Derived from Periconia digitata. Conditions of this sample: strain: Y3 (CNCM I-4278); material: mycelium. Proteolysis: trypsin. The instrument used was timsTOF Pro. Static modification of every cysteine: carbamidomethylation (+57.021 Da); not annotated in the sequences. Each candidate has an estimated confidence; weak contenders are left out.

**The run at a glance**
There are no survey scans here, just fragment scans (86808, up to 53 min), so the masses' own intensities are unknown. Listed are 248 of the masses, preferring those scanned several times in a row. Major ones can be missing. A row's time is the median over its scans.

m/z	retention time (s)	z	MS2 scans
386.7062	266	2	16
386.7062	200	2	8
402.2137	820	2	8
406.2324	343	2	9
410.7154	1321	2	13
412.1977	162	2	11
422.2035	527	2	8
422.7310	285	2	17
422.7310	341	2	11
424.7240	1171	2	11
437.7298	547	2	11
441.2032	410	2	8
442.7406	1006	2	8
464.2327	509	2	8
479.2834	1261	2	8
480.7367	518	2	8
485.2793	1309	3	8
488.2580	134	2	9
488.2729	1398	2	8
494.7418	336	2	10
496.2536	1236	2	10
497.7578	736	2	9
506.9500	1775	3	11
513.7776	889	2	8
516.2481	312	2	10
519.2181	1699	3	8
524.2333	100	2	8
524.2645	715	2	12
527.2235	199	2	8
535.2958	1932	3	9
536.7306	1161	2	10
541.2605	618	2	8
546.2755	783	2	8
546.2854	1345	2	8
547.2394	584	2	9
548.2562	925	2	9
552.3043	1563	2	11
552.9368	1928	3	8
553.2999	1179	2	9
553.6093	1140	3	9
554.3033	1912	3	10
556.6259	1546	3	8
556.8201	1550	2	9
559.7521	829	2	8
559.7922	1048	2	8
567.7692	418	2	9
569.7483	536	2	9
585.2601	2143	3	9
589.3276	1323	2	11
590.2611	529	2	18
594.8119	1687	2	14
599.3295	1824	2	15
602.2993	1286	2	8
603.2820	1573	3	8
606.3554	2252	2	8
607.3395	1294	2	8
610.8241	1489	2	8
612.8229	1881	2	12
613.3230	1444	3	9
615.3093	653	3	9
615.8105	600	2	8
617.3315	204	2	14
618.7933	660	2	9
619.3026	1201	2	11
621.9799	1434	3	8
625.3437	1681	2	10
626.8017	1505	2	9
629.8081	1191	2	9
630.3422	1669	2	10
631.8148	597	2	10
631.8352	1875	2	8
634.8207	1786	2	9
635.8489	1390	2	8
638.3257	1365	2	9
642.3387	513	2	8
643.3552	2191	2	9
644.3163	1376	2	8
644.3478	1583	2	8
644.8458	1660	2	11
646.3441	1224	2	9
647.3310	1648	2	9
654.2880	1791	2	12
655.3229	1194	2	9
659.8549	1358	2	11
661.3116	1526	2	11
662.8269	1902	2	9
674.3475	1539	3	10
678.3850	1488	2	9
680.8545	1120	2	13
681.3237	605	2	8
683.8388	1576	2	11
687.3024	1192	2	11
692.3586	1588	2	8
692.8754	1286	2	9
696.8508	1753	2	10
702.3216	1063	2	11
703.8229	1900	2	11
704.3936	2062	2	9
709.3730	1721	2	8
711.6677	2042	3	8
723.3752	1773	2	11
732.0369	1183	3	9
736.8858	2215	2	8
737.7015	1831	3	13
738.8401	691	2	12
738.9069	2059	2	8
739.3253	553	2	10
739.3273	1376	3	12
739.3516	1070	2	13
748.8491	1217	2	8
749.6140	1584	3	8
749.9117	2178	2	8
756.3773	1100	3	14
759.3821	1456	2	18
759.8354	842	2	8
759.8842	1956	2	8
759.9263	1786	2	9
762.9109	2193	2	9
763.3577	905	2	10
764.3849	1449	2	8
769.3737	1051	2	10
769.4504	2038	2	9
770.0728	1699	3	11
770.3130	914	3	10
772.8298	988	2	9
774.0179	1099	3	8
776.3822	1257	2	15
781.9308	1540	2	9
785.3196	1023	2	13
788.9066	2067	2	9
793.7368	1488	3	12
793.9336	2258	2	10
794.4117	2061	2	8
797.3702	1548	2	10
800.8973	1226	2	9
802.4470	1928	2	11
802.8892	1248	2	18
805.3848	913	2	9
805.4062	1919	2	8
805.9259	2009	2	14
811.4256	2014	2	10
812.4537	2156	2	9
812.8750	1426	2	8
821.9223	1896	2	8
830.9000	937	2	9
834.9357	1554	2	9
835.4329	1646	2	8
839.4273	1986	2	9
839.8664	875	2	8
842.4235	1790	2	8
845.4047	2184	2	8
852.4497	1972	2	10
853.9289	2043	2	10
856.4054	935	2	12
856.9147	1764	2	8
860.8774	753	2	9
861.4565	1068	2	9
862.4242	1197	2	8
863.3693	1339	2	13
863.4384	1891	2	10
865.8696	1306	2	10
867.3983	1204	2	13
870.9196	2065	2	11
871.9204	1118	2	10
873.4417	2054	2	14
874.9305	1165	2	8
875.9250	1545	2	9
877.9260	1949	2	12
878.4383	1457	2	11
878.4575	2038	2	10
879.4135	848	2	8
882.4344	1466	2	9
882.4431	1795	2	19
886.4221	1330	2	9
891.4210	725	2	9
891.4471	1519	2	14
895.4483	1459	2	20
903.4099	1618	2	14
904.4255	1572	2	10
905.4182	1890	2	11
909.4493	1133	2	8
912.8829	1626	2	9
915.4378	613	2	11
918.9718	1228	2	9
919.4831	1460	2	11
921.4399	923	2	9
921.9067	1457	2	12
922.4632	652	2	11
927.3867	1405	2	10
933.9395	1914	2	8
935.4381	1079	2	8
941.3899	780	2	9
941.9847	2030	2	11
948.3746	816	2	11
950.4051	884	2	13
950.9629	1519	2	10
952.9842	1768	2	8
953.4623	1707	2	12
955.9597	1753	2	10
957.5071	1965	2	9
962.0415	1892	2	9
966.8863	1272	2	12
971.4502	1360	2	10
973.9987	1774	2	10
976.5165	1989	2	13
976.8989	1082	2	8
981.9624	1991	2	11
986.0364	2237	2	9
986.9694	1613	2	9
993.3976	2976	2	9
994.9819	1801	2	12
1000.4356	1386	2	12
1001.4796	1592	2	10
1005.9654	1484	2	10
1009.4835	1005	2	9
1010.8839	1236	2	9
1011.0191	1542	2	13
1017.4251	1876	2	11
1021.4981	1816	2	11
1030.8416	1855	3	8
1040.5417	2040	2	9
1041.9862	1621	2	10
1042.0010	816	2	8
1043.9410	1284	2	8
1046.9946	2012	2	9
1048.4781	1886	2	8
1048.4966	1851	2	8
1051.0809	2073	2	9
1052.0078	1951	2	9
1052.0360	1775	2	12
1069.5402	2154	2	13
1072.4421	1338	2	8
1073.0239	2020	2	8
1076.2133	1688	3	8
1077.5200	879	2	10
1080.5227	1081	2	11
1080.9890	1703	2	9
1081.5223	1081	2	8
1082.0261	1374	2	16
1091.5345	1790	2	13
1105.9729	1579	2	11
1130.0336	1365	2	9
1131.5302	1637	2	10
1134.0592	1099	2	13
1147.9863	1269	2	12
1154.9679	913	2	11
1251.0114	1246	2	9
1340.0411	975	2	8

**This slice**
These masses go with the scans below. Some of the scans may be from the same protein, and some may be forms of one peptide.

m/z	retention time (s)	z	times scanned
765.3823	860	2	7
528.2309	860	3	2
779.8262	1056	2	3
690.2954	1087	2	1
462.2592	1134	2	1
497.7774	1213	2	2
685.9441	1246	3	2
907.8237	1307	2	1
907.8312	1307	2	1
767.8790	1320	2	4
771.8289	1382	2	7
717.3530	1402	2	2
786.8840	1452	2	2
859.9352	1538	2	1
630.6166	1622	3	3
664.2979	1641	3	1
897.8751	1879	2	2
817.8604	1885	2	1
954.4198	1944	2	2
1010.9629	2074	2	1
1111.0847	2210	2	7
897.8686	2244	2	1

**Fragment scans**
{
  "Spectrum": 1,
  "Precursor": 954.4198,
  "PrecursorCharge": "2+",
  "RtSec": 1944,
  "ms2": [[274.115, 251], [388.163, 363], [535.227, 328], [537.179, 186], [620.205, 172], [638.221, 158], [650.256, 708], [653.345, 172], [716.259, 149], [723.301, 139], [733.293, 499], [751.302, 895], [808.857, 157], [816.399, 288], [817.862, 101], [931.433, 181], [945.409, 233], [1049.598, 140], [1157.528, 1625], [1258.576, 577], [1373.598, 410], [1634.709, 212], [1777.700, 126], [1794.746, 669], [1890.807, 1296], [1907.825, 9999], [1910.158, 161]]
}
Peak assignments:
653.35,y5
931.43,y7 +DY
1157.53,y9 +PE
1258.58,y10 +T
1373.60,y11 +D
1634.71,y13 +NF
817.86,y13^2
1794.75,y14 +C
388.16,b3 +ICN
535.23,b4 +F
650.26,b5 +D
751.30,b6 +T
808.86,y13-H2O^2
1777.70,y14-NH3
733.29,b6-H2O
945.41,precursor-H2O^2
1907.83,precursor
537.18,internal-EDYE
Best hit: ICNFDTPEDYETYLK [99%]

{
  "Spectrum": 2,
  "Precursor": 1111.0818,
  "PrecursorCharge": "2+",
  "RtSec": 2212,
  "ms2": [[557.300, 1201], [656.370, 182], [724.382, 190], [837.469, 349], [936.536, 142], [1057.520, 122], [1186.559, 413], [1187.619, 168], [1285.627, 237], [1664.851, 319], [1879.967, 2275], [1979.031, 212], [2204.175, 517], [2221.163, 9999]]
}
Peak assignments:
557.30,y5
656.37,y6 +V
1057.52,y10
1186.56,y11 +E
1285.63,y12 +V
1879.97,y18
1979.03,y19 +V
724.38,b7
837.47,b8 +I
936.54,b9 +V
1664.85,b16
2221.16,precursor
Best hit: EIVPGDIIVVEEGNTVPADVR [90%]

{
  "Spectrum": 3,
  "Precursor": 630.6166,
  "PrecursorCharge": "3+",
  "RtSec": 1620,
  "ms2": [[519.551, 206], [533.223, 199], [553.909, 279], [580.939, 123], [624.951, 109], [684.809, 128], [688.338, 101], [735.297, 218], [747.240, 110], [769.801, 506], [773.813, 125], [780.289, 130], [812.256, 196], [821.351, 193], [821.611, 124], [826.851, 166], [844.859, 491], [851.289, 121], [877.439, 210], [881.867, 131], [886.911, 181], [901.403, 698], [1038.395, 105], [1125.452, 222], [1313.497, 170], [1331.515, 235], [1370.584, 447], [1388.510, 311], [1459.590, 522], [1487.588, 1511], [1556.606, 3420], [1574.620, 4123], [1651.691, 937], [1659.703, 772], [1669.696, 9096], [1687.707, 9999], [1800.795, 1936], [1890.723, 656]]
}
Peak assignments: no ion series assigned
Best hit: none found

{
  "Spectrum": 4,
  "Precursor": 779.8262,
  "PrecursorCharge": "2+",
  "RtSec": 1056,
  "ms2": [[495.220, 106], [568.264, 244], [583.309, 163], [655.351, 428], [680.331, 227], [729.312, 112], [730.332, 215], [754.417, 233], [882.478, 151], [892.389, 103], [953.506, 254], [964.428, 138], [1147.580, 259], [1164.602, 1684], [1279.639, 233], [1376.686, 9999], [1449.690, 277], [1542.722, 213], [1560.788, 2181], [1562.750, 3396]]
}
Peak assignments:
729.31,y6
892.39,y7 +Y
Best hit: YM(ox)GEVAYYTTGCK [60%]

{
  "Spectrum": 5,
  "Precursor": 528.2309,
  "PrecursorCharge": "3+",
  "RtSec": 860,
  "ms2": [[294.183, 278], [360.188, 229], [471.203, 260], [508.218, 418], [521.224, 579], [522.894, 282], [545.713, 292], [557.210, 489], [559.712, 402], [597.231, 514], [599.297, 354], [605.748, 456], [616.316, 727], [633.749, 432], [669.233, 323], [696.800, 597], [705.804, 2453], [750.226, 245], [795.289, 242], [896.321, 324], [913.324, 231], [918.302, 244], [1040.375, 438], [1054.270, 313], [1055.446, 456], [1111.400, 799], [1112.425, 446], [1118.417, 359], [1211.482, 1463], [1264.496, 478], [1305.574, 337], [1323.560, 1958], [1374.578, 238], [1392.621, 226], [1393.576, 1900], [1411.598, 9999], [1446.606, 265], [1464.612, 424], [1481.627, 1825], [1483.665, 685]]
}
Peak assignments:
294.18,y2 +FK
616.32,y5 +QGH
1040.38,y9
1111.40,y10 +A
605.75,y11^2 +V
1323.56,y12 +L
705.80,y13^2 +S
1481.63,y14 +A
599.30,y5-NH3
597.23,y11-NH3^2
1305.57,y12-H2O
1393.58,y13-NH3
696.80,y13-H2O^2
1464.61,y14-NH3
Best hit: TASLVAGAQDQGHFK with an iron(III) ion in place of three protons (+52.911 Da); the site is not settled [90%]

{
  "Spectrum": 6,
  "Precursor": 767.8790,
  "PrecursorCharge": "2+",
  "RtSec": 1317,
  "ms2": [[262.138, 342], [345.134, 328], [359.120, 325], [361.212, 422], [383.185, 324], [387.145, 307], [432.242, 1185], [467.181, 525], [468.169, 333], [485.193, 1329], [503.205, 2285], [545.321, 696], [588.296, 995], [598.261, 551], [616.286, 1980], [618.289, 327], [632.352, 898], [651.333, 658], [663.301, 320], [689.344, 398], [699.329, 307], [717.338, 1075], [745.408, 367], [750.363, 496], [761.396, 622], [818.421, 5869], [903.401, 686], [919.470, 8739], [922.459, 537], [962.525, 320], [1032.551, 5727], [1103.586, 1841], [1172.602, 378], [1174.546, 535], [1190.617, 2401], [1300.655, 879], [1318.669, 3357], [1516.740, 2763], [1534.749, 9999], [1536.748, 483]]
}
Peak assignments:
262.14,y2 +DK
361.21,y3 +V
432.24,y4 +A
545.32,y5 +L
632.35,y6 +S
761.40,y7 +E
818.42,y8 +G
919.47,y9 +T
1032.55,y10 +I
1103.59,y11 +A
1190.62,y12 +S
1318.67,y13 +Q
345.13,b3 +TDQ
503.21,b5 +SA
616.29,b6 +I
717.34,b7 +T
903.40,b9 +GE
1174.55,b12 +SLA
1172.60,y12-H2O
1300.66,y13-H2O
651.33,y13-NH3^2
485.19,b5-H2O
699.33,b7-H2O
588.30,a6
689.34,a7
1534.75,precursor
Best hit: TDQSAITGESLAVDK [99%]

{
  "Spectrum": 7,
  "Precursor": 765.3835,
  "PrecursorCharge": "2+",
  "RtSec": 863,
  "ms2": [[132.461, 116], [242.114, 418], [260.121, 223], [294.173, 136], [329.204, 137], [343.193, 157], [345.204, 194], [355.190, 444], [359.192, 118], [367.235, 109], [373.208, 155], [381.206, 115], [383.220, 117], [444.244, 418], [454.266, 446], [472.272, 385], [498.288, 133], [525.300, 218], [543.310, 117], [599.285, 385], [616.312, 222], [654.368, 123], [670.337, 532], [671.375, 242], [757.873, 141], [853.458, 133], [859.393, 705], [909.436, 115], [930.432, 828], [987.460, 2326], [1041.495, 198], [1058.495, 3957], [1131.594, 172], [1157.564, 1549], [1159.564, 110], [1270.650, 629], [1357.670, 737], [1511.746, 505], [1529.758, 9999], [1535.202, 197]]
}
Against scan 5, the neutral mass is about 52.92 Da lighter. Shared peaks include that scan's y5. Shifted by that mass: that scan's y9 to 987.46, y10 to 1058.50, y12 to 1270.65.
Peak assignments:
616.31,y5
859.39,y7 +QD
930.43,y8 +A
987.46,y9 +G
1058.50,y10 +A
1157.56,y11 +V
1270.65,y12 +L
1357.67,y13 +S
260.12,b3 +TAS
373.21,b4 +L
472.27,b5 +V
543.31,b6 +A
671.38,b8 +GA
599.29,y5-NH3
1041.50,y10-NH3
670.34,y13-H2O^2
242.11,b3-H2O
355.19,b4-H2O
454.27,b5-H2O
525.30,b6-H2O
1529.76,precursor
Best hit: TASLVAGAQDQGHFK [99%]

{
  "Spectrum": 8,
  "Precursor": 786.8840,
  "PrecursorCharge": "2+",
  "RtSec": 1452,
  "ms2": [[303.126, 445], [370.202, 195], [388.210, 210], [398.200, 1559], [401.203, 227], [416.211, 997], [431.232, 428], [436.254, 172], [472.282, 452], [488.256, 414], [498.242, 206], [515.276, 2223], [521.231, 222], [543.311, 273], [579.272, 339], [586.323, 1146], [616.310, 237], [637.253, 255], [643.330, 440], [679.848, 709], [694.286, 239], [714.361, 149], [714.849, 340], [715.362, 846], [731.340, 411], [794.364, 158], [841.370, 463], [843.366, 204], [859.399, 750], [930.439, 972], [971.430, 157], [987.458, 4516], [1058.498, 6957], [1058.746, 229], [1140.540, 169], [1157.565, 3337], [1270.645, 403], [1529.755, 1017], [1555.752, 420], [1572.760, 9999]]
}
Against scan 7, the neutral mass is about 43.00 Da heavier. The peaks in common include scan 7's y5, y7, y8, y9, y10, y11 and y12. Moved by the same mass: scan 7's b3 to 303.13, b4 to 416.21, b5 to 515.28, b6 to 586.32, b8 to 714.36.
Peak assignments:
431.23,y3 +HFK
488.26,y4 +G
616.31,y5 +Q
731.34,y6 +D
859.40,y7 +Q
930.44,y8 +A
987.46,y9 +G
1058.50,y10 +A
1157.57,y11 +V
1270.65,y12 +L
714.85,y14^2 +AS
303.13,b3 +(carb)-TAS
416.21,b4 +L
515.28,b5 +V
586.32,b6 +A
643.33,b7 +G
714.36,b8 +A
521.23,y10-NH3^2
1140.54,y11-NH3
398.20,b4-H2O
1572.76,precursor
Best hit: (carb)-TASLVAGAQDQGHFK [90%]

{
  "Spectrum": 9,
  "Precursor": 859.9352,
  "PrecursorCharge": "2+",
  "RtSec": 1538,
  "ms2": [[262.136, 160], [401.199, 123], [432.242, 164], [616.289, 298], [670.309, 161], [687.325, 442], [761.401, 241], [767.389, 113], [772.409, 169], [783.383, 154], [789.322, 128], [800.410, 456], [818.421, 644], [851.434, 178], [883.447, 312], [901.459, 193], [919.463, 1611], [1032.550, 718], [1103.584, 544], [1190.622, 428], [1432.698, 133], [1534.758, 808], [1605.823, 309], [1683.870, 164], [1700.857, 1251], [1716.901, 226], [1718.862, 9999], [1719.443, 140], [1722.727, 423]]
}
Relative to scan 6, this peptide measures about 184.11 Da heavier. Recurring here: that scan's y2, y4, y7, y8, y9, y10, y11 and y12. Shifted by that mass: that scan's b5 to 687.33 (b7 here), b6 to 800.41 (b8 here), b7 to 901.46 (b9 here).
Peak assignments:
262.14,y2 +DK
432.24,y4 +AV
761.40,y7 +ESL
818.42,y8 +G
919.46,y9 +T
1032.55,y10 +I
1103.58,y11 +A
1190.62,y12 +S
1534.76,y15 +TDQ
401.20,b4
616.29,b6 +QS
687.33,b7 +A
800.41,b8 +I
901.46,b9 +T
670.31,b7-NH3
783.38,b8-NH3
883.45,b9-H2O
772.41,a8
851.43,precursor-NH3^2
1718.86,precursor
Best hit: IATDQSAITGESLAVDK [99%]

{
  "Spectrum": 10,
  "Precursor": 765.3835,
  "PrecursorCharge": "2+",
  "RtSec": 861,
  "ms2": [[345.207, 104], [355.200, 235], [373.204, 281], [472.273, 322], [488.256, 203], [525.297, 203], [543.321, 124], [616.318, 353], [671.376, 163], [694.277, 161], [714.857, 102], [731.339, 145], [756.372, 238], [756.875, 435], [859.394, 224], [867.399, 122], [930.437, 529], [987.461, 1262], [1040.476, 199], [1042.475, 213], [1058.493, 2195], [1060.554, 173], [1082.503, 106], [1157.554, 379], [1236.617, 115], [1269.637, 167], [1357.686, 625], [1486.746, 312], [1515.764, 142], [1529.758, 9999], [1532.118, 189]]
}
Same precursor as scan 7 and at about the same time. Shared peaks include scan 7's b8, y5, y7, y8, y9, y10, y11 and y13.
Peak assignments:
488.26,y4
616.32,y5 +Q
731.34,y6 +D
859.39,y7 +Q
930.44,y8 +A
987.46,y9 +G
1058.49,y10 +A
1157.55,y11 +V
1357.69,y13 +SL
714.86,y14^2 +A
373.20,b4
472.27,b5 +V
543.32,b6 +A
671.38,b8 +GA
1236.62,b13
1040.48,y10-H2O
355.20,b4-H2O
525.30,b6-H2O
1082.50,b12-NH3
756.37,precursor-H2O^2
756.88,precursor-NH3^2
1529.76,precursor
Best hit: TASLVAGAQDQGHFK [99%]

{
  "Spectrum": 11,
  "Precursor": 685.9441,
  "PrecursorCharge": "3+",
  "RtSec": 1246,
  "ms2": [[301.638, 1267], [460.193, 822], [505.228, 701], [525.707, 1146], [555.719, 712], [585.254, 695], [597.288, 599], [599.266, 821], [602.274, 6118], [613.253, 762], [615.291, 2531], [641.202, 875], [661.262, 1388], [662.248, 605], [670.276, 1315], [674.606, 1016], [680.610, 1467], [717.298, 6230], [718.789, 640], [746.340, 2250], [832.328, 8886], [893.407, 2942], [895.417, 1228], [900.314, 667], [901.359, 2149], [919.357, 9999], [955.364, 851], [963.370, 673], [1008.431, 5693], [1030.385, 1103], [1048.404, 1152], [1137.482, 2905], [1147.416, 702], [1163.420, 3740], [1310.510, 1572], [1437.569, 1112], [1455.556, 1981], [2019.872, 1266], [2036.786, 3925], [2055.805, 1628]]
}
Peak assignments:
505.23,y4
602.27,y5 +P
301.64,y5^2
717.30,y6 +D
832.33,y7 +D
919.36,y8 +S
460.19,y8^2
1048.40,y9 +E
1163.42,y10 +D
1310.51,y11 +F
615.29,b5
746.34,b6 +M
893.41,b7 +F
1008.43,b8 +D
1137.48,b9 +E
670.28,b11^2 +SD
955.36,b16^2
585.25,y5-NH3
901.36,y8-H2O
1030.39,y9-H2O
963.37,y16-NH3^2
597.29,b5-H2O
661.26,b11-H2O^2
718.79,b12-H2O^2
Best hit: LKEEDMFDESDDPDNEK [99%]

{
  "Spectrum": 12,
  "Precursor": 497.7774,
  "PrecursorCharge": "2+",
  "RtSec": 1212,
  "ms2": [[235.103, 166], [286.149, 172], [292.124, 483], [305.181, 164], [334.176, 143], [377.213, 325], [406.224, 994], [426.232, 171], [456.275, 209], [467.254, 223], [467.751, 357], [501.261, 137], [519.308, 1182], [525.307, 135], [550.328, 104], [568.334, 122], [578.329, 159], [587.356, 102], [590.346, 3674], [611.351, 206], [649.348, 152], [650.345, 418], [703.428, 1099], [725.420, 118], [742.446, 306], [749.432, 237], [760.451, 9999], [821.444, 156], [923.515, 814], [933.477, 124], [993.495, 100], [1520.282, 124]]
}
Peak assignments:
305.18,y3 +SAK
406.22,y4 +T
519.31,y5 +L
590.35,y6 +A
703.43,y7 +I
760.45,y8 +G
923.52,y9 +Y
235.10,b2 +AY
292.12,b3 +G
742.45,y8-H2O
334.18,internal-YGI
Best hit: AYGIALTSAK [99%]

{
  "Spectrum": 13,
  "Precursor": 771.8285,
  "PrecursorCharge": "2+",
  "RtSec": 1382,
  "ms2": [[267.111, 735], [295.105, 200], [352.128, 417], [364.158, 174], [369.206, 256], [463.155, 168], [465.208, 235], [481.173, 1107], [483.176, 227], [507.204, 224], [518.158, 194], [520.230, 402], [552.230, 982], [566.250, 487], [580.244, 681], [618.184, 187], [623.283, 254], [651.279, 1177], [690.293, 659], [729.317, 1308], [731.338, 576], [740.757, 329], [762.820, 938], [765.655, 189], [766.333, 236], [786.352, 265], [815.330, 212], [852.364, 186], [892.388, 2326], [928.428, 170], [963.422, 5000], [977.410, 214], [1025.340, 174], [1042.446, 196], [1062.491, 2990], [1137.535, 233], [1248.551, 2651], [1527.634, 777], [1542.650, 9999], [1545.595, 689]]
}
Peak assignments:
364.16,y3 +GCK
465.21,y4 +T
566.25,y5 +T
729.32,y6 +Y
892.39,y7 +Y
963.42,y8 +A
1062.49,y9 +V
1248.55,y11 +GE
690.29,y12^2 +M
352.13,b3 +YMG
481.17,b4 +E
580.24,b5 +V
651.28,b6 +A
977.41,b8 +YY
267.11,a2
623.28,a6
762.82,precursor-H2O^2
1542.65,precursor
Best hit: YMGEVAYYTTGCK [99%]

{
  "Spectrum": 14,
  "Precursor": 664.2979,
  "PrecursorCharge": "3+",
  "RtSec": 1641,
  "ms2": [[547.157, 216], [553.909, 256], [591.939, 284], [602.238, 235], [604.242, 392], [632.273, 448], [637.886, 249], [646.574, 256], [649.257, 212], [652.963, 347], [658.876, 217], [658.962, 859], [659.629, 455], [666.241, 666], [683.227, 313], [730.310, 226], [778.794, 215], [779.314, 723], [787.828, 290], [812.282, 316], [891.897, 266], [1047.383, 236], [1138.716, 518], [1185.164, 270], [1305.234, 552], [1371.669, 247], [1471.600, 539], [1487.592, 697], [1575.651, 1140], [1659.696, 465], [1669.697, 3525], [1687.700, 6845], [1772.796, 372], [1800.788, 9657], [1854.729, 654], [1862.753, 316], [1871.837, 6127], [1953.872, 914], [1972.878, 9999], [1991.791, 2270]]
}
Peak assignments: no ion series assigned
Best hit: not identified

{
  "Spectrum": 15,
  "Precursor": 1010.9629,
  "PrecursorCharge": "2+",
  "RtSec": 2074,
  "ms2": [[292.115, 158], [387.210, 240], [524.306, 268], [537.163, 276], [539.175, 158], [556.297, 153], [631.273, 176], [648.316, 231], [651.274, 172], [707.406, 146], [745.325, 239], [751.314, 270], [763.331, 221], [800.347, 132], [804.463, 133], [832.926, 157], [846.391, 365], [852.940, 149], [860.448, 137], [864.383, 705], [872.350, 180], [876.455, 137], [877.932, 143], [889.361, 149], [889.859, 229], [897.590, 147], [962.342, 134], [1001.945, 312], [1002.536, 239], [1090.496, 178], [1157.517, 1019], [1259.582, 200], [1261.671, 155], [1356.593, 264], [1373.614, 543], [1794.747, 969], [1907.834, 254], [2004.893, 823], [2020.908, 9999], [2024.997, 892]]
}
Compared with scan 1, this peptide measures about 113.09 Da heavier. The peaks in common include that scan's y9, y11 and y14. Moved by the same mass: scan 1's b4 to 648.32 (b5 here), b5 to 763.33 (b6 here), b6 to 864.38 (b7 here).
Peak assignments:
524.31,y4
1157.52,y9
1373.61,y11 +DT
1794.75,y14 +CNF
1907.83,y15 +I
387.21,b3 +LIC
648.32,b5 +NF
763.33,b6 +D
864.38,b7 +T
1090.50,b9 +PE
1356.59,y11-NH3
889.36,y14-NH3^2
745.33,b6-H2O
846.39,b7-H2O
1001.95,precursor-H2O^2
2020.91,precursor
889.86,y14-NH3^2+i
Best hit: LICNFDTPEDYETYLK [99%]

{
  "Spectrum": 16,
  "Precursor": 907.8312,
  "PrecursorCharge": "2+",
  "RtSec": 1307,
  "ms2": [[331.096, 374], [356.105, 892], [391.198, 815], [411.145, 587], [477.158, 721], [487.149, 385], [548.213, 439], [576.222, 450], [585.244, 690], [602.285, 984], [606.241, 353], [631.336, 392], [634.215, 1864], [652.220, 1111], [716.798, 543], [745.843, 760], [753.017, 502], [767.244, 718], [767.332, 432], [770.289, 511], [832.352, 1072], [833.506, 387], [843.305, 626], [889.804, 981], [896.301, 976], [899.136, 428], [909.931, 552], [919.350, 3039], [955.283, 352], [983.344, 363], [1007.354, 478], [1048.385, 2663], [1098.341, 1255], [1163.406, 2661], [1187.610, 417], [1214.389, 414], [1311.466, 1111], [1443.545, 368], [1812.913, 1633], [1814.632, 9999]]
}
Against scan 11, the neutral mass is about 241.16 Da lighter. Shared peaks include scan 11's y5, y8, y9 and y10. Moved by the same mass: that scan's b9 to 896.30 (b7 here).
Peak assignments:
602.29,y5
919.35,y8 +SDD
1048.39,y9 +E
1163.41,y10 +D
843.31,y14^2
652.22,b5
767.24,b6 +D
896.30,b7 +E
983.34,b8 +S
1098.34,b9 +D
585.24,y5-NH3
770.29,y13-NH3^2
356.11,b3-H2O
487.15,b4-H2O
634.22,b5-H2O
1814.63,precursor
Best hit: EEDMFDESDDPDNEK [95%]

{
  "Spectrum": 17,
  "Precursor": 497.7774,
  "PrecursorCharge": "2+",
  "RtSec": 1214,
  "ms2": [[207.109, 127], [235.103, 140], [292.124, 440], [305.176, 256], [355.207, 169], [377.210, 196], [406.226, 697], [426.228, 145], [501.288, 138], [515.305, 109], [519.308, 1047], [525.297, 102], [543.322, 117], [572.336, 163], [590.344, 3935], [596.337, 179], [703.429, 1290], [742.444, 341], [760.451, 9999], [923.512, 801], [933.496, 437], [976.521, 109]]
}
Same precursor as scan 12 and at about the same time. The peaks in common include that scan's b3, y3, y4, y5, y6, y7, y8 and y9.
Peak assignments:
305.18,y3 +SAK
406.23,y4 +T
519.31,y5 +L
590.34,y6 +A
703.43,y7 +I
760.45,y8 +G
923.51,y9 +Y
235.10,b2 +AY
292.12,b3 +G
572.34,y6-H2O
742.44,y8-H2O
207.11,a2
Best hit: AYGIALTSAK [99%]

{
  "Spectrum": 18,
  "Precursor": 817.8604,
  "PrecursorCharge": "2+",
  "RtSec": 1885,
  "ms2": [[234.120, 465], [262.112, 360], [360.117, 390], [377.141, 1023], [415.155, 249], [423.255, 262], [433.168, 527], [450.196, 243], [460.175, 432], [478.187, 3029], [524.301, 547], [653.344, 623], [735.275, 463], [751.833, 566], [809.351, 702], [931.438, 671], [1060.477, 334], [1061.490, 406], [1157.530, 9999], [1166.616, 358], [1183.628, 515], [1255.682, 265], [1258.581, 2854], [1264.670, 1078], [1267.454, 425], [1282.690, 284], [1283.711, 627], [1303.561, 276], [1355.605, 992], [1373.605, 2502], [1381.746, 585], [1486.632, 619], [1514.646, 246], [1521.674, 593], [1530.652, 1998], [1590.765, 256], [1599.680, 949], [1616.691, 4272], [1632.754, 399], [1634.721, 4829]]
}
Relative to scan 1, the neutral mass is about 273.12 Da lighter. Shared peaks include that scan's y5, y7, y9, y10 and y11. Shifted by that mass: that scan's b4 to 262.11 (b2 here), b5 to 377.14 (b3 here), b6 to 478.19 (b4 here).
Peak assignments:
423.26,y3 +YLK
524.30,y4 +T
653.34,y5 +E
931.44,y7 +DY
1060.48,y8 +E
1157.53,y9 +P
1258.58,y10 +T
1373.61,y11 +D
262.11,b2 +NF
377.14,b3 +D
478.19,b4 +T
1355.61,y11-H2O
751.83,y12-H2O^2
360.12,b3-NH3
460.18,b4-H2O
234.12,a2
450.20,a4
809.35,precursor-NH3^2
735.28,internal-PEDYET
Best hit: NFDTPEDYETYLK [99%]

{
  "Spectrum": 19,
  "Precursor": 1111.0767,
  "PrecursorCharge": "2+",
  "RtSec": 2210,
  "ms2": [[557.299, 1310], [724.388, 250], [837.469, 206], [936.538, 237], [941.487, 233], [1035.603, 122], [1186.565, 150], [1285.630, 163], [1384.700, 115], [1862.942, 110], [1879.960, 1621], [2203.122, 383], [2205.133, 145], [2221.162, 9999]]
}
The same precursor as scan 2 and at about the same time. Recurring here: scan 2's b7, b8, b9, y5, y11, y12 and y18.
Peak assignments:
557.30,y5
1186.57,y11
1285.63,y12 +V
1384.70,y13 +V
1879.96,y18
724.39,b7
837.47,b8 +I
936.54,b9 +V
1035.60,b10 +V
1862.94,y18-NH3
2221.16,precursor
Best hit: EIVPGDIIVVEEGNTVPADVR [90%]

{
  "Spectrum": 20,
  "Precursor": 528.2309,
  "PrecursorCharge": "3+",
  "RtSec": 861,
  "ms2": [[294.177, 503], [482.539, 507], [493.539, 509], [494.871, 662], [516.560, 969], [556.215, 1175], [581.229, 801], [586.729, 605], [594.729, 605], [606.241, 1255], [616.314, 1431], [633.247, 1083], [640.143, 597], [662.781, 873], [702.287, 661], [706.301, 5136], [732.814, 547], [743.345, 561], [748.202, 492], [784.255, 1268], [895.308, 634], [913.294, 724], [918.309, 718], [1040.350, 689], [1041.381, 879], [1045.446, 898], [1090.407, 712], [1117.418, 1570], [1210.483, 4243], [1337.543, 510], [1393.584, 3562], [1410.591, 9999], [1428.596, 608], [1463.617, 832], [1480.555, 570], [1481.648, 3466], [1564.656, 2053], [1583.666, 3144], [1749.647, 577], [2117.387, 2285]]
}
Same precursor as scan 5 and at about the same time. Shared peaks include scan 5's y2, y5 and y14.
Peak assignments:
294.18,y2 +FK
616.31,y5 +QGH
784.26,y6 +D(fe)
556.22,y10^2
1210.48,y11 +V
1410.59,y13 +SL
1481.65,y14 +A
895.31,y7-NH3
1393.58,y13-NH3
1463.62,y14-H2O
732.81,y14-NH3^2
Best hit: TASLVAGAQDQGHFK + an iron(III) ion in place of three protons (+52.911 Da) (site open) [90%]

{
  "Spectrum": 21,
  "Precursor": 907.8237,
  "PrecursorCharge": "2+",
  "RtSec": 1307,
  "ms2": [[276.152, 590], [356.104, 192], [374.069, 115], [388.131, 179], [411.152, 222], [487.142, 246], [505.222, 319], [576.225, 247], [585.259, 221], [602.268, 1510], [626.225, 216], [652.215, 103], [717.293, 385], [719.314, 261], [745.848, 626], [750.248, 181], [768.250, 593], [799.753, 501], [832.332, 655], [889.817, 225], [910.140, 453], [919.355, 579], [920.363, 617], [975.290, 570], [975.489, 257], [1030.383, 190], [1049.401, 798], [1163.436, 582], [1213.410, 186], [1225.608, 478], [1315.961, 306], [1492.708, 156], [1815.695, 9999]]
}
Compared with scan 11, this peptide measures about 241.18 Da lighter. The peaks in common include that scan's y4, y5, y6, y7, y8 and y10. Shifted by that mass: scan 11's b7 to 652.22 (b5 here).
Peak assignments:
276.15,y2 +EK
505.22,y4 +DN
602.27,y5 +P
717.29,y6 +D
832.33,y7 +D
919.36,y8 +S
1163.44,y10 +DE
652.22,b5
585.26,y5-NH3
1030.38,y9-H2O
356.10,b3-H2O
487.14,b4-H2O
920.36,y8+i
Best hit: EEDMFDESDDPDNEK [99%]

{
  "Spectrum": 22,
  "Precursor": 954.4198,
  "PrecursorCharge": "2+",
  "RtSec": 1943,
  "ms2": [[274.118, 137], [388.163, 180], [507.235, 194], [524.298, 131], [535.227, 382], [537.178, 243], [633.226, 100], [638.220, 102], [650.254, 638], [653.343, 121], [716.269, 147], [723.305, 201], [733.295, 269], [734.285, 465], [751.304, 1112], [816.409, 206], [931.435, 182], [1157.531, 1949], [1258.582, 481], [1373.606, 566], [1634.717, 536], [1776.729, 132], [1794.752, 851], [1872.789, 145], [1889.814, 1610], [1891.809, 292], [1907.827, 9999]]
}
The same precursor as scan 1 and at about the same time. Recurring here: that scan's b6, y5, y7, y9, y10, y11, y13 and y14.
Peak assignments:
524.30,y4
653.34,y5 +E
816.41,y6 +Y
931.44,y7 +D
1157.53,y9 +PE
1258.58,y10 +T
1373.61,y11 +D
1634.72,y13 +NF
1794.75,y14 +C
274.12,b2 +IC
388.16,b3 +N
535.23,b4 +F
650.25,b5 +D
751.30,b6 +T
1776.73,y14-H2O
633.23,b5-NH3
733.30,b6-H2O
734.29,b6-NH3
507.24,a4
723.31,a6
1907.83,precursor
537.18,internal-EDYE
Best hit: ICNFDTPEDYETYLK [99%]

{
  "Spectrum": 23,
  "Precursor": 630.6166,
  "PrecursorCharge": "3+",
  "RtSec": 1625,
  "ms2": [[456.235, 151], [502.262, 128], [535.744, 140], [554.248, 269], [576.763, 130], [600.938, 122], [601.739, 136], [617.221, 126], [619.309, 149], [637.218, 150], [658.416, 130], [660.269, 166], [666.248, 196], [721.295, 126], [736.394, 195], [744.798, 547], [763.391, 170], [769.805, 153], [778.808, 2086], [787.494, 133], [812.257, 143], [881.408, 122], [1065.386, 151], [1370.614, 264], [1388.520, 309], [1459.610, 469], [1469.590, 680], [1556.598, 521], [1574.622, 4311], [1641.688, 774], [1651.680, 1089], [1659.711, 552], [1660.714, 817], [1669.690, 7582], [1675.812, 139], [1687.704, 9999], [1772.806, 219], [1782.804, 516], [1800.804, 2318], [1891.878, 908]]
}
Peak assignments: no ion series assigned
Best hit: no reliable match

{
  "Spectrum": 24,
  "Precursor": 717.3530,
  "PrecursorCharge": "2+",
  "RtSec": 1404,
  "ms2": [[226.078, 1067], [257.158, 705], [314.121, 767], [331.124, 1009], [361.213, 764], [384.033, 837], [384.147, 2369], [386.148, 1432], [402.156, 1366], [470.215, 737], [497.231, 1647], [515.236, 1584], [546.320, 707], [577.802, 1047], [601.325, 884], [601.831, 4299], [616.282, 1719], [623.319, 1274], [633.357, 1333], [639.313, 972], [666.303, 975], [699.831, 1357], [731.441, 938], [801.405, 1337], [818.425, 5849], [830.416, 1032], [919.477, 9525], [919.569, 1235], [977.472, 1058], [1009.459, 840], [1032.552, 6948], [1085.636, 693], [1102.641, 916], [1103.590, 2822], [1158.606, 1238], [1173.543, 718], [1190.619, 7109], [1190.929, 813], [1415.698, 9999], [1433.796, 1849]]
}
Compared with scan 6, this peptide measures about 101.05 Da lighter. Shared peaks include that scan's y3, y8, y9, y10, y11 and y12. Moved by the same mass: scan 6's b5 to 402.16 (b4 here), b6 to 515.24 (b5 here), b7 to 616.28 (b6 here).
Peak assignments:
361.21,y3 +VDK
818.43,y8
919.48,y9 +T
1032.55,y10 +I
1103.59,y11 +A
1190.62,y12 +S
331.12,b3 +DQS
402.16,b4 +A
515.24,b5 +I
616.28,b6 +T
801.41,y8-NH3
226.08,b2-H2O
384.15,b4-H2O
497.23,b5-H2O
Best hit: DQSAITGESLAVDK [90%]

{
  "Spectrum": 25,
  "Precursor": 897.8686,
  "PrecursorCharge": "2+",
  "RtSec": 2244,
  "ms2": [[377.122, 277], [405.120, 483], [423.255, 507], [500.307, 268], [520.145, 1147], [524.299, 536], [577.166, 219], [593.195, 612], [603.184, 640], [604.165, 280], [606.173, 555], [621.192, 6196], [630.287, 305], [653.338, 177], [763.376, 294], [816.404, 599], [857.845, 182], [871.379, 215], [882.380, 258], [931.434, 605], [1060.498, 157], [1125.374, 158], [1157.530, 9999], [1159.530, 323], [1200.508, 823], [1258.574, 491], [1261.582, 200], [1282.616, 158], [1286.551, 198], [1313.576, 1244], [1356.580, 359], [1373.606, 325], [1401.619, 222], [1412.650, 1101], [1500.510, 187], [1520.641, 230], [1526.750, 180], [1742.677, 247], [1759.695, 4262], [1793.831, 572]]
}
Against scan 1, the neutral mass is about 113.10 Da lighter. Shared peaks include that scan's y5, y7, y9, y10 and y11.
Peak assignments:
423.26,y3 +YLK
524.30,y4 +T
653.34,y5 +E
816.40,y6 +Y
931.43,y7 +D
1060.50,y8 +E
1157.53,y9 +P
1258.57,y10 +T
1373.61,y11 +D
1520.64,y12 +F
1356.58,y11-NH3
405.12,b3-NH3
520.15,b4-NH3
621.19,b5-NH3
1125.37,b9-NH3
Best hit: CNFDTPEDYETYLK [99%]

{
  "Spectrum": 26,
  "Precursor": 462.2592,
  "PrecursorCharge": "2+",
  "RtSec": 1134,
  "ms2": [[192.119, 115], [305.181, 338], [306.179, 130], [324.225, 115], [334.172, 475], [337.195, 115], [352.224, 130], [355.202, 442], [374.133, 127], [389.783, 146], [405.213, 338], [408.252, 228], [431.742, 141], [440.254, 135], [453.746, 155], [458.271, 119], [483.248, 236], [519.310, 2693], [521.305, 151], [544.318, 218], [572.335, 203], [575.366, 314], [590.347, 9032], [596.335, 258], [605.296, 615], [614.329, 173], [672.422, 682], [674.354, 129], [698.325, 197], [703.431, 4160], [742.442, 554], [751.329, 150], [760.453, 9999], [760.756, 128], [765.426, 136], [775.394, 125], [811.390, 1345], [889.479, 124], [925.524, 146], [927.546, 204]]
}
Relative to scan 12, the neutral mass is about 71.04 Da lighter. The peaks in common include that scan's y3, y5, y6, y7 and y8.
Peak assignments:
305.18,y3 +SAK
519.31,y5 +LT
590.35,y6 +A
703.43,y7 +I
352.22,y7^2
760.45,y8 +G
334.17,b3 +YGI
405.21,b4 +A
572.34,y6-H2O
742.44,y8-H2O
306.18,a3
453.75,precursor-NH3^2
Best hit: YGIALTSAK [99%]

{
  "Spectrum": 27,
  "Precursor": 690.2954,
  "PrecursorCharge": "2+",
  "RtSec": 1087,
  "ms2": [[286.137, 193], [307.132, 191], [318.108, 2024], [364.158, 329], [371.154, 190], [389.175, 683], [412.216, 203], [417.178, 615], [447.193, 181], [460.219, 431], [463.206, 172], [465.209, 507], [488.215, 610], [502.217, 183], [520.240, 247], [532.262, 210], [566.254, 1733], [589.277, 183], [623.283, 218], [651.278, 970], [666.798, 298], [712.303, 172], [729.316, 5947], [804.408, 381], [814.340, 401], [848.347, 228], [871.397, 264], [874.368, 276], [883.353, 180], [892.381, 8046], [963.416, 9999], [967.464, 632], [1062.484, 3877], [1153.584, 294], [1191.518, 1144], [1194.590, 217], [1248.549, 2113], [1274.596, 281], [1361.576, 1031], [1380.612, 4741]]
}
Against scan 13, the neutral mass is about 163.07 Da lighter. The peaks in common include that scan's y3, y4, y5, y6, y7, y8, y9 and y11. Moved by the same mass: scan 13's b4 to 318.11 (b3 here), b5 to 417.18 (b4 here), b6 to 488.22 (b5 here), b8 to 814.34 (b7 here).
Peak assignments:
364.16,y3 +GCK
465.21,y4 +T
566.25,y5 +T
729.32,y6 +Y
892.38,y7 +Y
963.42,y8 +A
1062.48,y9 +V
1191.52,y10 +E
1248.55,y11 +G
318.11,b3 +MGE
417.18,b4 +V
488.22,b5 +A
651.28,b6 +Y
814.34,b7 +Y
447.19,y4-H2O
712.30,y6-NH3
874.37,y7-H2O
460.22,a5
623.28,a6
286.14,internal-GEV
Best hit: MGEVAYYTTGCK [99%]

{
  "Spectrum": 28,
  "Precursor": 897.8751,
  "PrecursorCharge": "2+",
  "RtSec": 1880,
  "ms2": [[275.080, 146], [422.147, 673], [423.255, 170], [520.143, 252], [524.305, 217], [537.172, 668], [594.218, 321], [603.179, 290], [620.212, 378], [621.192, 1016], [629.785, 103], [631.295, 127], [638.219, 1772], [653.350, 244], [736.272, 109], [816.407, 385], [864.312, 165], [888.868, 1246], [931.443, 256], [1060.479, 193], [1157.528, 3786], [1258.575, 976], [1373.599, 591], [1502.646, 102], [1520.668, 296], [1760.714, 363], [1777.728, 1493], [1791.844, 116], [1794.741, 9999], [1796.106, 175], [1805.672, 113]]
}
The same precursor as scan 25, but 6 min earlier. Shared peaks include scan 25's y5, y6, y7, y8, y9, y10, y11 and y12.
Peak assignments:
423.26,y3 +YLK
524.31,y4 +T
653.35,y5 +E
816.41,y6 +Y
931.44,y7 +D
1060.48,y8 +E
1157.53,y9 +P
1258.58,y10 +T
629.79,y10^2
1373.60,y11 +D
1520.67,y12 +F
275.08,b2 +CN
422.15,b3 +F
537.17,b4 +D
638.22,b5 +T
864.31,b7 +PE
1502.65,y12-H2O
520.14,b4-NH3
620.21,b5-H2O
621.19,b5-NH3
888.87,precursor-H2O^2
1794.74,precursor
Best hit: CNFDTPEDYETYLK [99%]

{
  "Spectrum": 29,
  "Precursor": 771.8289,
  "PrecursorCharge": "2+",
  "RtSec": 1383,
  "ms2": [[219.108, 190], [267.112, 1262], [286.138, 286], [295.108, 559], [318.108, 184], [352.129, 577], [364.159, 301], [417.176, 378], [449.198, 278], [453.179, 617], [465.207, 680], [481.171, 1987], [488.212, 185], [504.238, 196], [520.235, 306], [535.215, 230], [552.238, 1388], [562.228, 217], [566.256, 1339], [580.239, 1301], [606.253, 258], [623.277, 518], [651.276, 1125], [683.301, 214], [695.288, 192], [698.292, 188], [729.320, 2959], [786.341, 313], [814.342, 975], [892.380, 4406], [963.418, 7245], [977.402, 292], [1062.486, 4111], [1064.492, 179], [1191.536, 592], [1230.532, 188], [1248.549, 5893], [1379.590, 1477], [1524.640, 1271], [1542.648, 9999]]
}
The same precursor as scan 13 and at about the same time. Recurring here: that scan's y3, y4, y5, y6, y7, y8, y9 and y11.
Peak assignments:
364.16,y3 +GCK
465.21,y4 +T
566.26,y5 +T
729.32,y6 +Y
892.38,y7 +Y
963.42,y8 +A
1062.49,y9 +V
1191.54,y10 +E
1248.55,y11 +G
1379.59,y12 +M
295.11,b2 +YM
352.13,b3 +G
481.17,b4 +E
580.24,b5 +V
651.28,b6 +A
814.34,b7 +Y
977.40,b8 +Y
1230.53,y11-H2O
562.23,b5-H2O
267.11,a2
453.18,a4
623.28,a6
786.34,a7
1542.65,precursor
286.14,internal-GEV
318.11,internal-MGE
417.18,internal-MGEV
Best hit: YMGEVAYYTTGCK [99%]

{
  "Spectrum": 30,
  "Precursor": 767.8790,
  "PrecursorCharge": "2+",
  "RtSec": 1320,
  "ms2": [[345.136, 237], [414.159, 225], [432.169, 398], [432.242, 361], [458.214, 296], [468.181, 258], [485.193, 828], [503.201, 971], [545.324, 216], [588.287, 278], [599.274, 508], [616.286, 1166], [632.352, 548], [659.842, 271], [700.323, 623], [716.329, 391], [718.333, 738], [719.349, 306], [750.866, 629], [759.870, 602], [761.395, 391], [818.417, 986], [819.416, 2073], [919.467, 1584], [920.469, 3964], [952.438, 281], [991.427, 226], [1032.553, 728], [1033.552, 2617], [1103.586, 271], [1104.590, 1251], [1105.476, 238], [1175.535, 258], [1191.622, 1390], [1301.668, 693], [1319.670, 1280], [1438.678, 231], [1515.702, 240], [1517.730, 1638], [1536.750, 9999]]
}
Same precursor as scan 6 and at about the same time. Recurring here: scan 6's y4, y5, y6, y7, y8, y9, y10 and y11.
Peak assignments:
432.24,y4
545.32,y5 +L
632.35,y6 +S
761.40,y7 +E
818.42,y8 +G
919.47,y9 +T
1032.55,y10 +I
1103.59,y11 +A
659.84,y13^2 +QS
345.14,b3 +TDQ
432.17,b4 +S
503.20,b5 +A
616.29,b6 +I
414.16,b4-H2O
485.19,b5-H2O
Best hit: TDQSAITGESLAVDK [99%]

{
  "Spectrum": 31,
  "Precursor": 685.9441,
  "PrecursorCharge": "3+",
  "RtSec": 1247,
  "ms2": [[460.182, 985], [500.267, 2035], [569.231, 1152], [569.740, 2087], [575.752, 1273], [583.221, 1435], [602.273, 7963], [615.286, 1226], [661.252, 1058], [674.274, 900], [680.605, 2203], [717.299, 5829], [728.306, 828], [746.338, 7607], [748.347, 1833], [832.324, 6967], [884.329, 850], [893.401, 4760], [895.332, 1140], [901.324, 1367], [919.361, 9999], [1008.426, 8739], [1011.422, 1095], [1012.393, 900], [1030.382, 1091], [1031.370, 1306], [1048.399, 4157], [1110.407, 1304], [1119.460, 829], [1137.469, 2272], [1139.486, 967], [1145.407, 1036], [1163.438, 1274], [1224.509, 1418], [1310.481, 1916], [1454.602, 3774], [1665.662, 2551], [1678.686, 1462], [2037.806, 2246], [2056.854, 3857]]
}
The same precursor as scan 11 and at about the same time. Recurring here: that scan's b9, y5, y6, y7, y8, y8^2, y9 and y11.
Peak assignments:
602.27,y5
717.30,y6 +D
832.32,y7 +D
919.36,y8 +S
460.18,y8^2
1048.40,y9 +E
1310.48,y11 +FD
500.27,b4
746.34,b6 +DM
893.40,b7 +F
1008.43,b8 +D
1137.47,b9 +E
1224.51,b10 +S
1030.38,y9-H2O
1031.37,y9-NH3
1145.41,y10-H2O
1119.46,b9-H2O
Best hit: LKEEDMFDESDDPDNEK [99%]

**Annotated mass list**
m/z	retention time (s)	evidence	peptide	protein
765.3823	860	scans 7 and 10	TASLVAGAQDQGHFK	Plasma membrane ATPase (A0A9W4U9B9)
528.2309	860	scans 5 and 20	TASLVAGAQDQGHFK + an iron(III) ion in place of three protons (+52.911 Da) (site open)	Plasma membrane ATPase (A0A9W4U9B9)
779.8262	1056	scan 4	YM(ox)GEVAYYTTGCK (uncertain)	Plasma membrane ATPase (A0A9W4U9B9), if the peptide is right
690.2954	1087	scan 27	MGEVAYYTTGCK	Plasma membrane ATPase (A0A9W4U9B9)
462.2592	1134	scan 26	YGIALTSAK	Plasma membrane ATPase (A0A9W4U9B9)
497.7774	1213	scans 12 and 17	AYGIALTSAK	Plasma membrane ATPase (A0A9W4U9B9)
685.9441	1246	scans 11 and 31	LKEEDMFDESDDPDNEK	Plasma membrane ATPase (A0A9W4U9B9)
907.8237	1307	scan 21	EEDMFDESDDPDNEK	Plasma membrane ATPase (A0A9W4U9B9)
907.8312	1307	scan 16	EEDMFDESDDPDNEK	Plasma membrane ATPase (A0A9W4U9B9)
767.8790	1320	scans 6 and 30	TDQSAITGESLAVDK	Plasma membrane ATPase (A0A9W4U9B9)
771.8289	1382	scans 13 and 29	YMGEVAYYTTGCK	Plasma membrane ATPase (A0A9W4U9B9)
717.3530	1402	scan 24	DQSAITGESLAVDK	Plasma membrane ATPase (A0A9W4U9B9)
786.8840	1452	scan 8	(carb)-TASLVAGAQDQGHFK	Plasma membrane ATPase (A0A9W4U9B9)
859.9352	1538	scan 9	IATDQSAITGESLAVDK	Plasma membrane ATPase (A0A9W4U9B9)
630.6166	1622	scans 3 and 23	unassigned	-
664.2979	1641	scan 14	unassigned	-
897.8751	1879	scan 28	CNFDTPEDYETYLK	Plasma membrane ATPase (A0A9W4U9B9)
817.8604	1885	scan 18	NFDTPEDYETYLK	Plasma membrane ATPase (A0A9W4U9B9)
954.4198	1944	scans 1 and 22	ICNFDTPEDYETYLK	Plasma membrane ATPase (A0A9W4U9B9)
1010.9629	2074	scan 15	LICNFDTPEDYETYLK	Plasma membrane ATPase (A0A9W4U9B9)
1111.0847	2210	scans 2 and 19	EIVPGDIIVVEEGNTVPADVR	Plasma membrane ATPase (A0A9W4U9B9)
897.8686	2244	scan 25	CNFDTPEDYETYLK	Plasma membrane ATPase (A0A9W4U9B9)

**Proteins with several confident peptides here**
- Scans 1, 2, 5, 6, 7, 8, 9, 10, 11, 12, 13, 15, 16, 17, 18, 19, 20, 21, 22, 24, 25, 26, 27, 28, 29, 30 and 31: 15 peptides of Plasma membrane ATPase (PDIGIT_LOCUS4221, A0A9W4U9B9). These scans cover residues 203-256, 273-302, 306-315 and 322-336 of its 998 residues. Scan 4 may belong here too.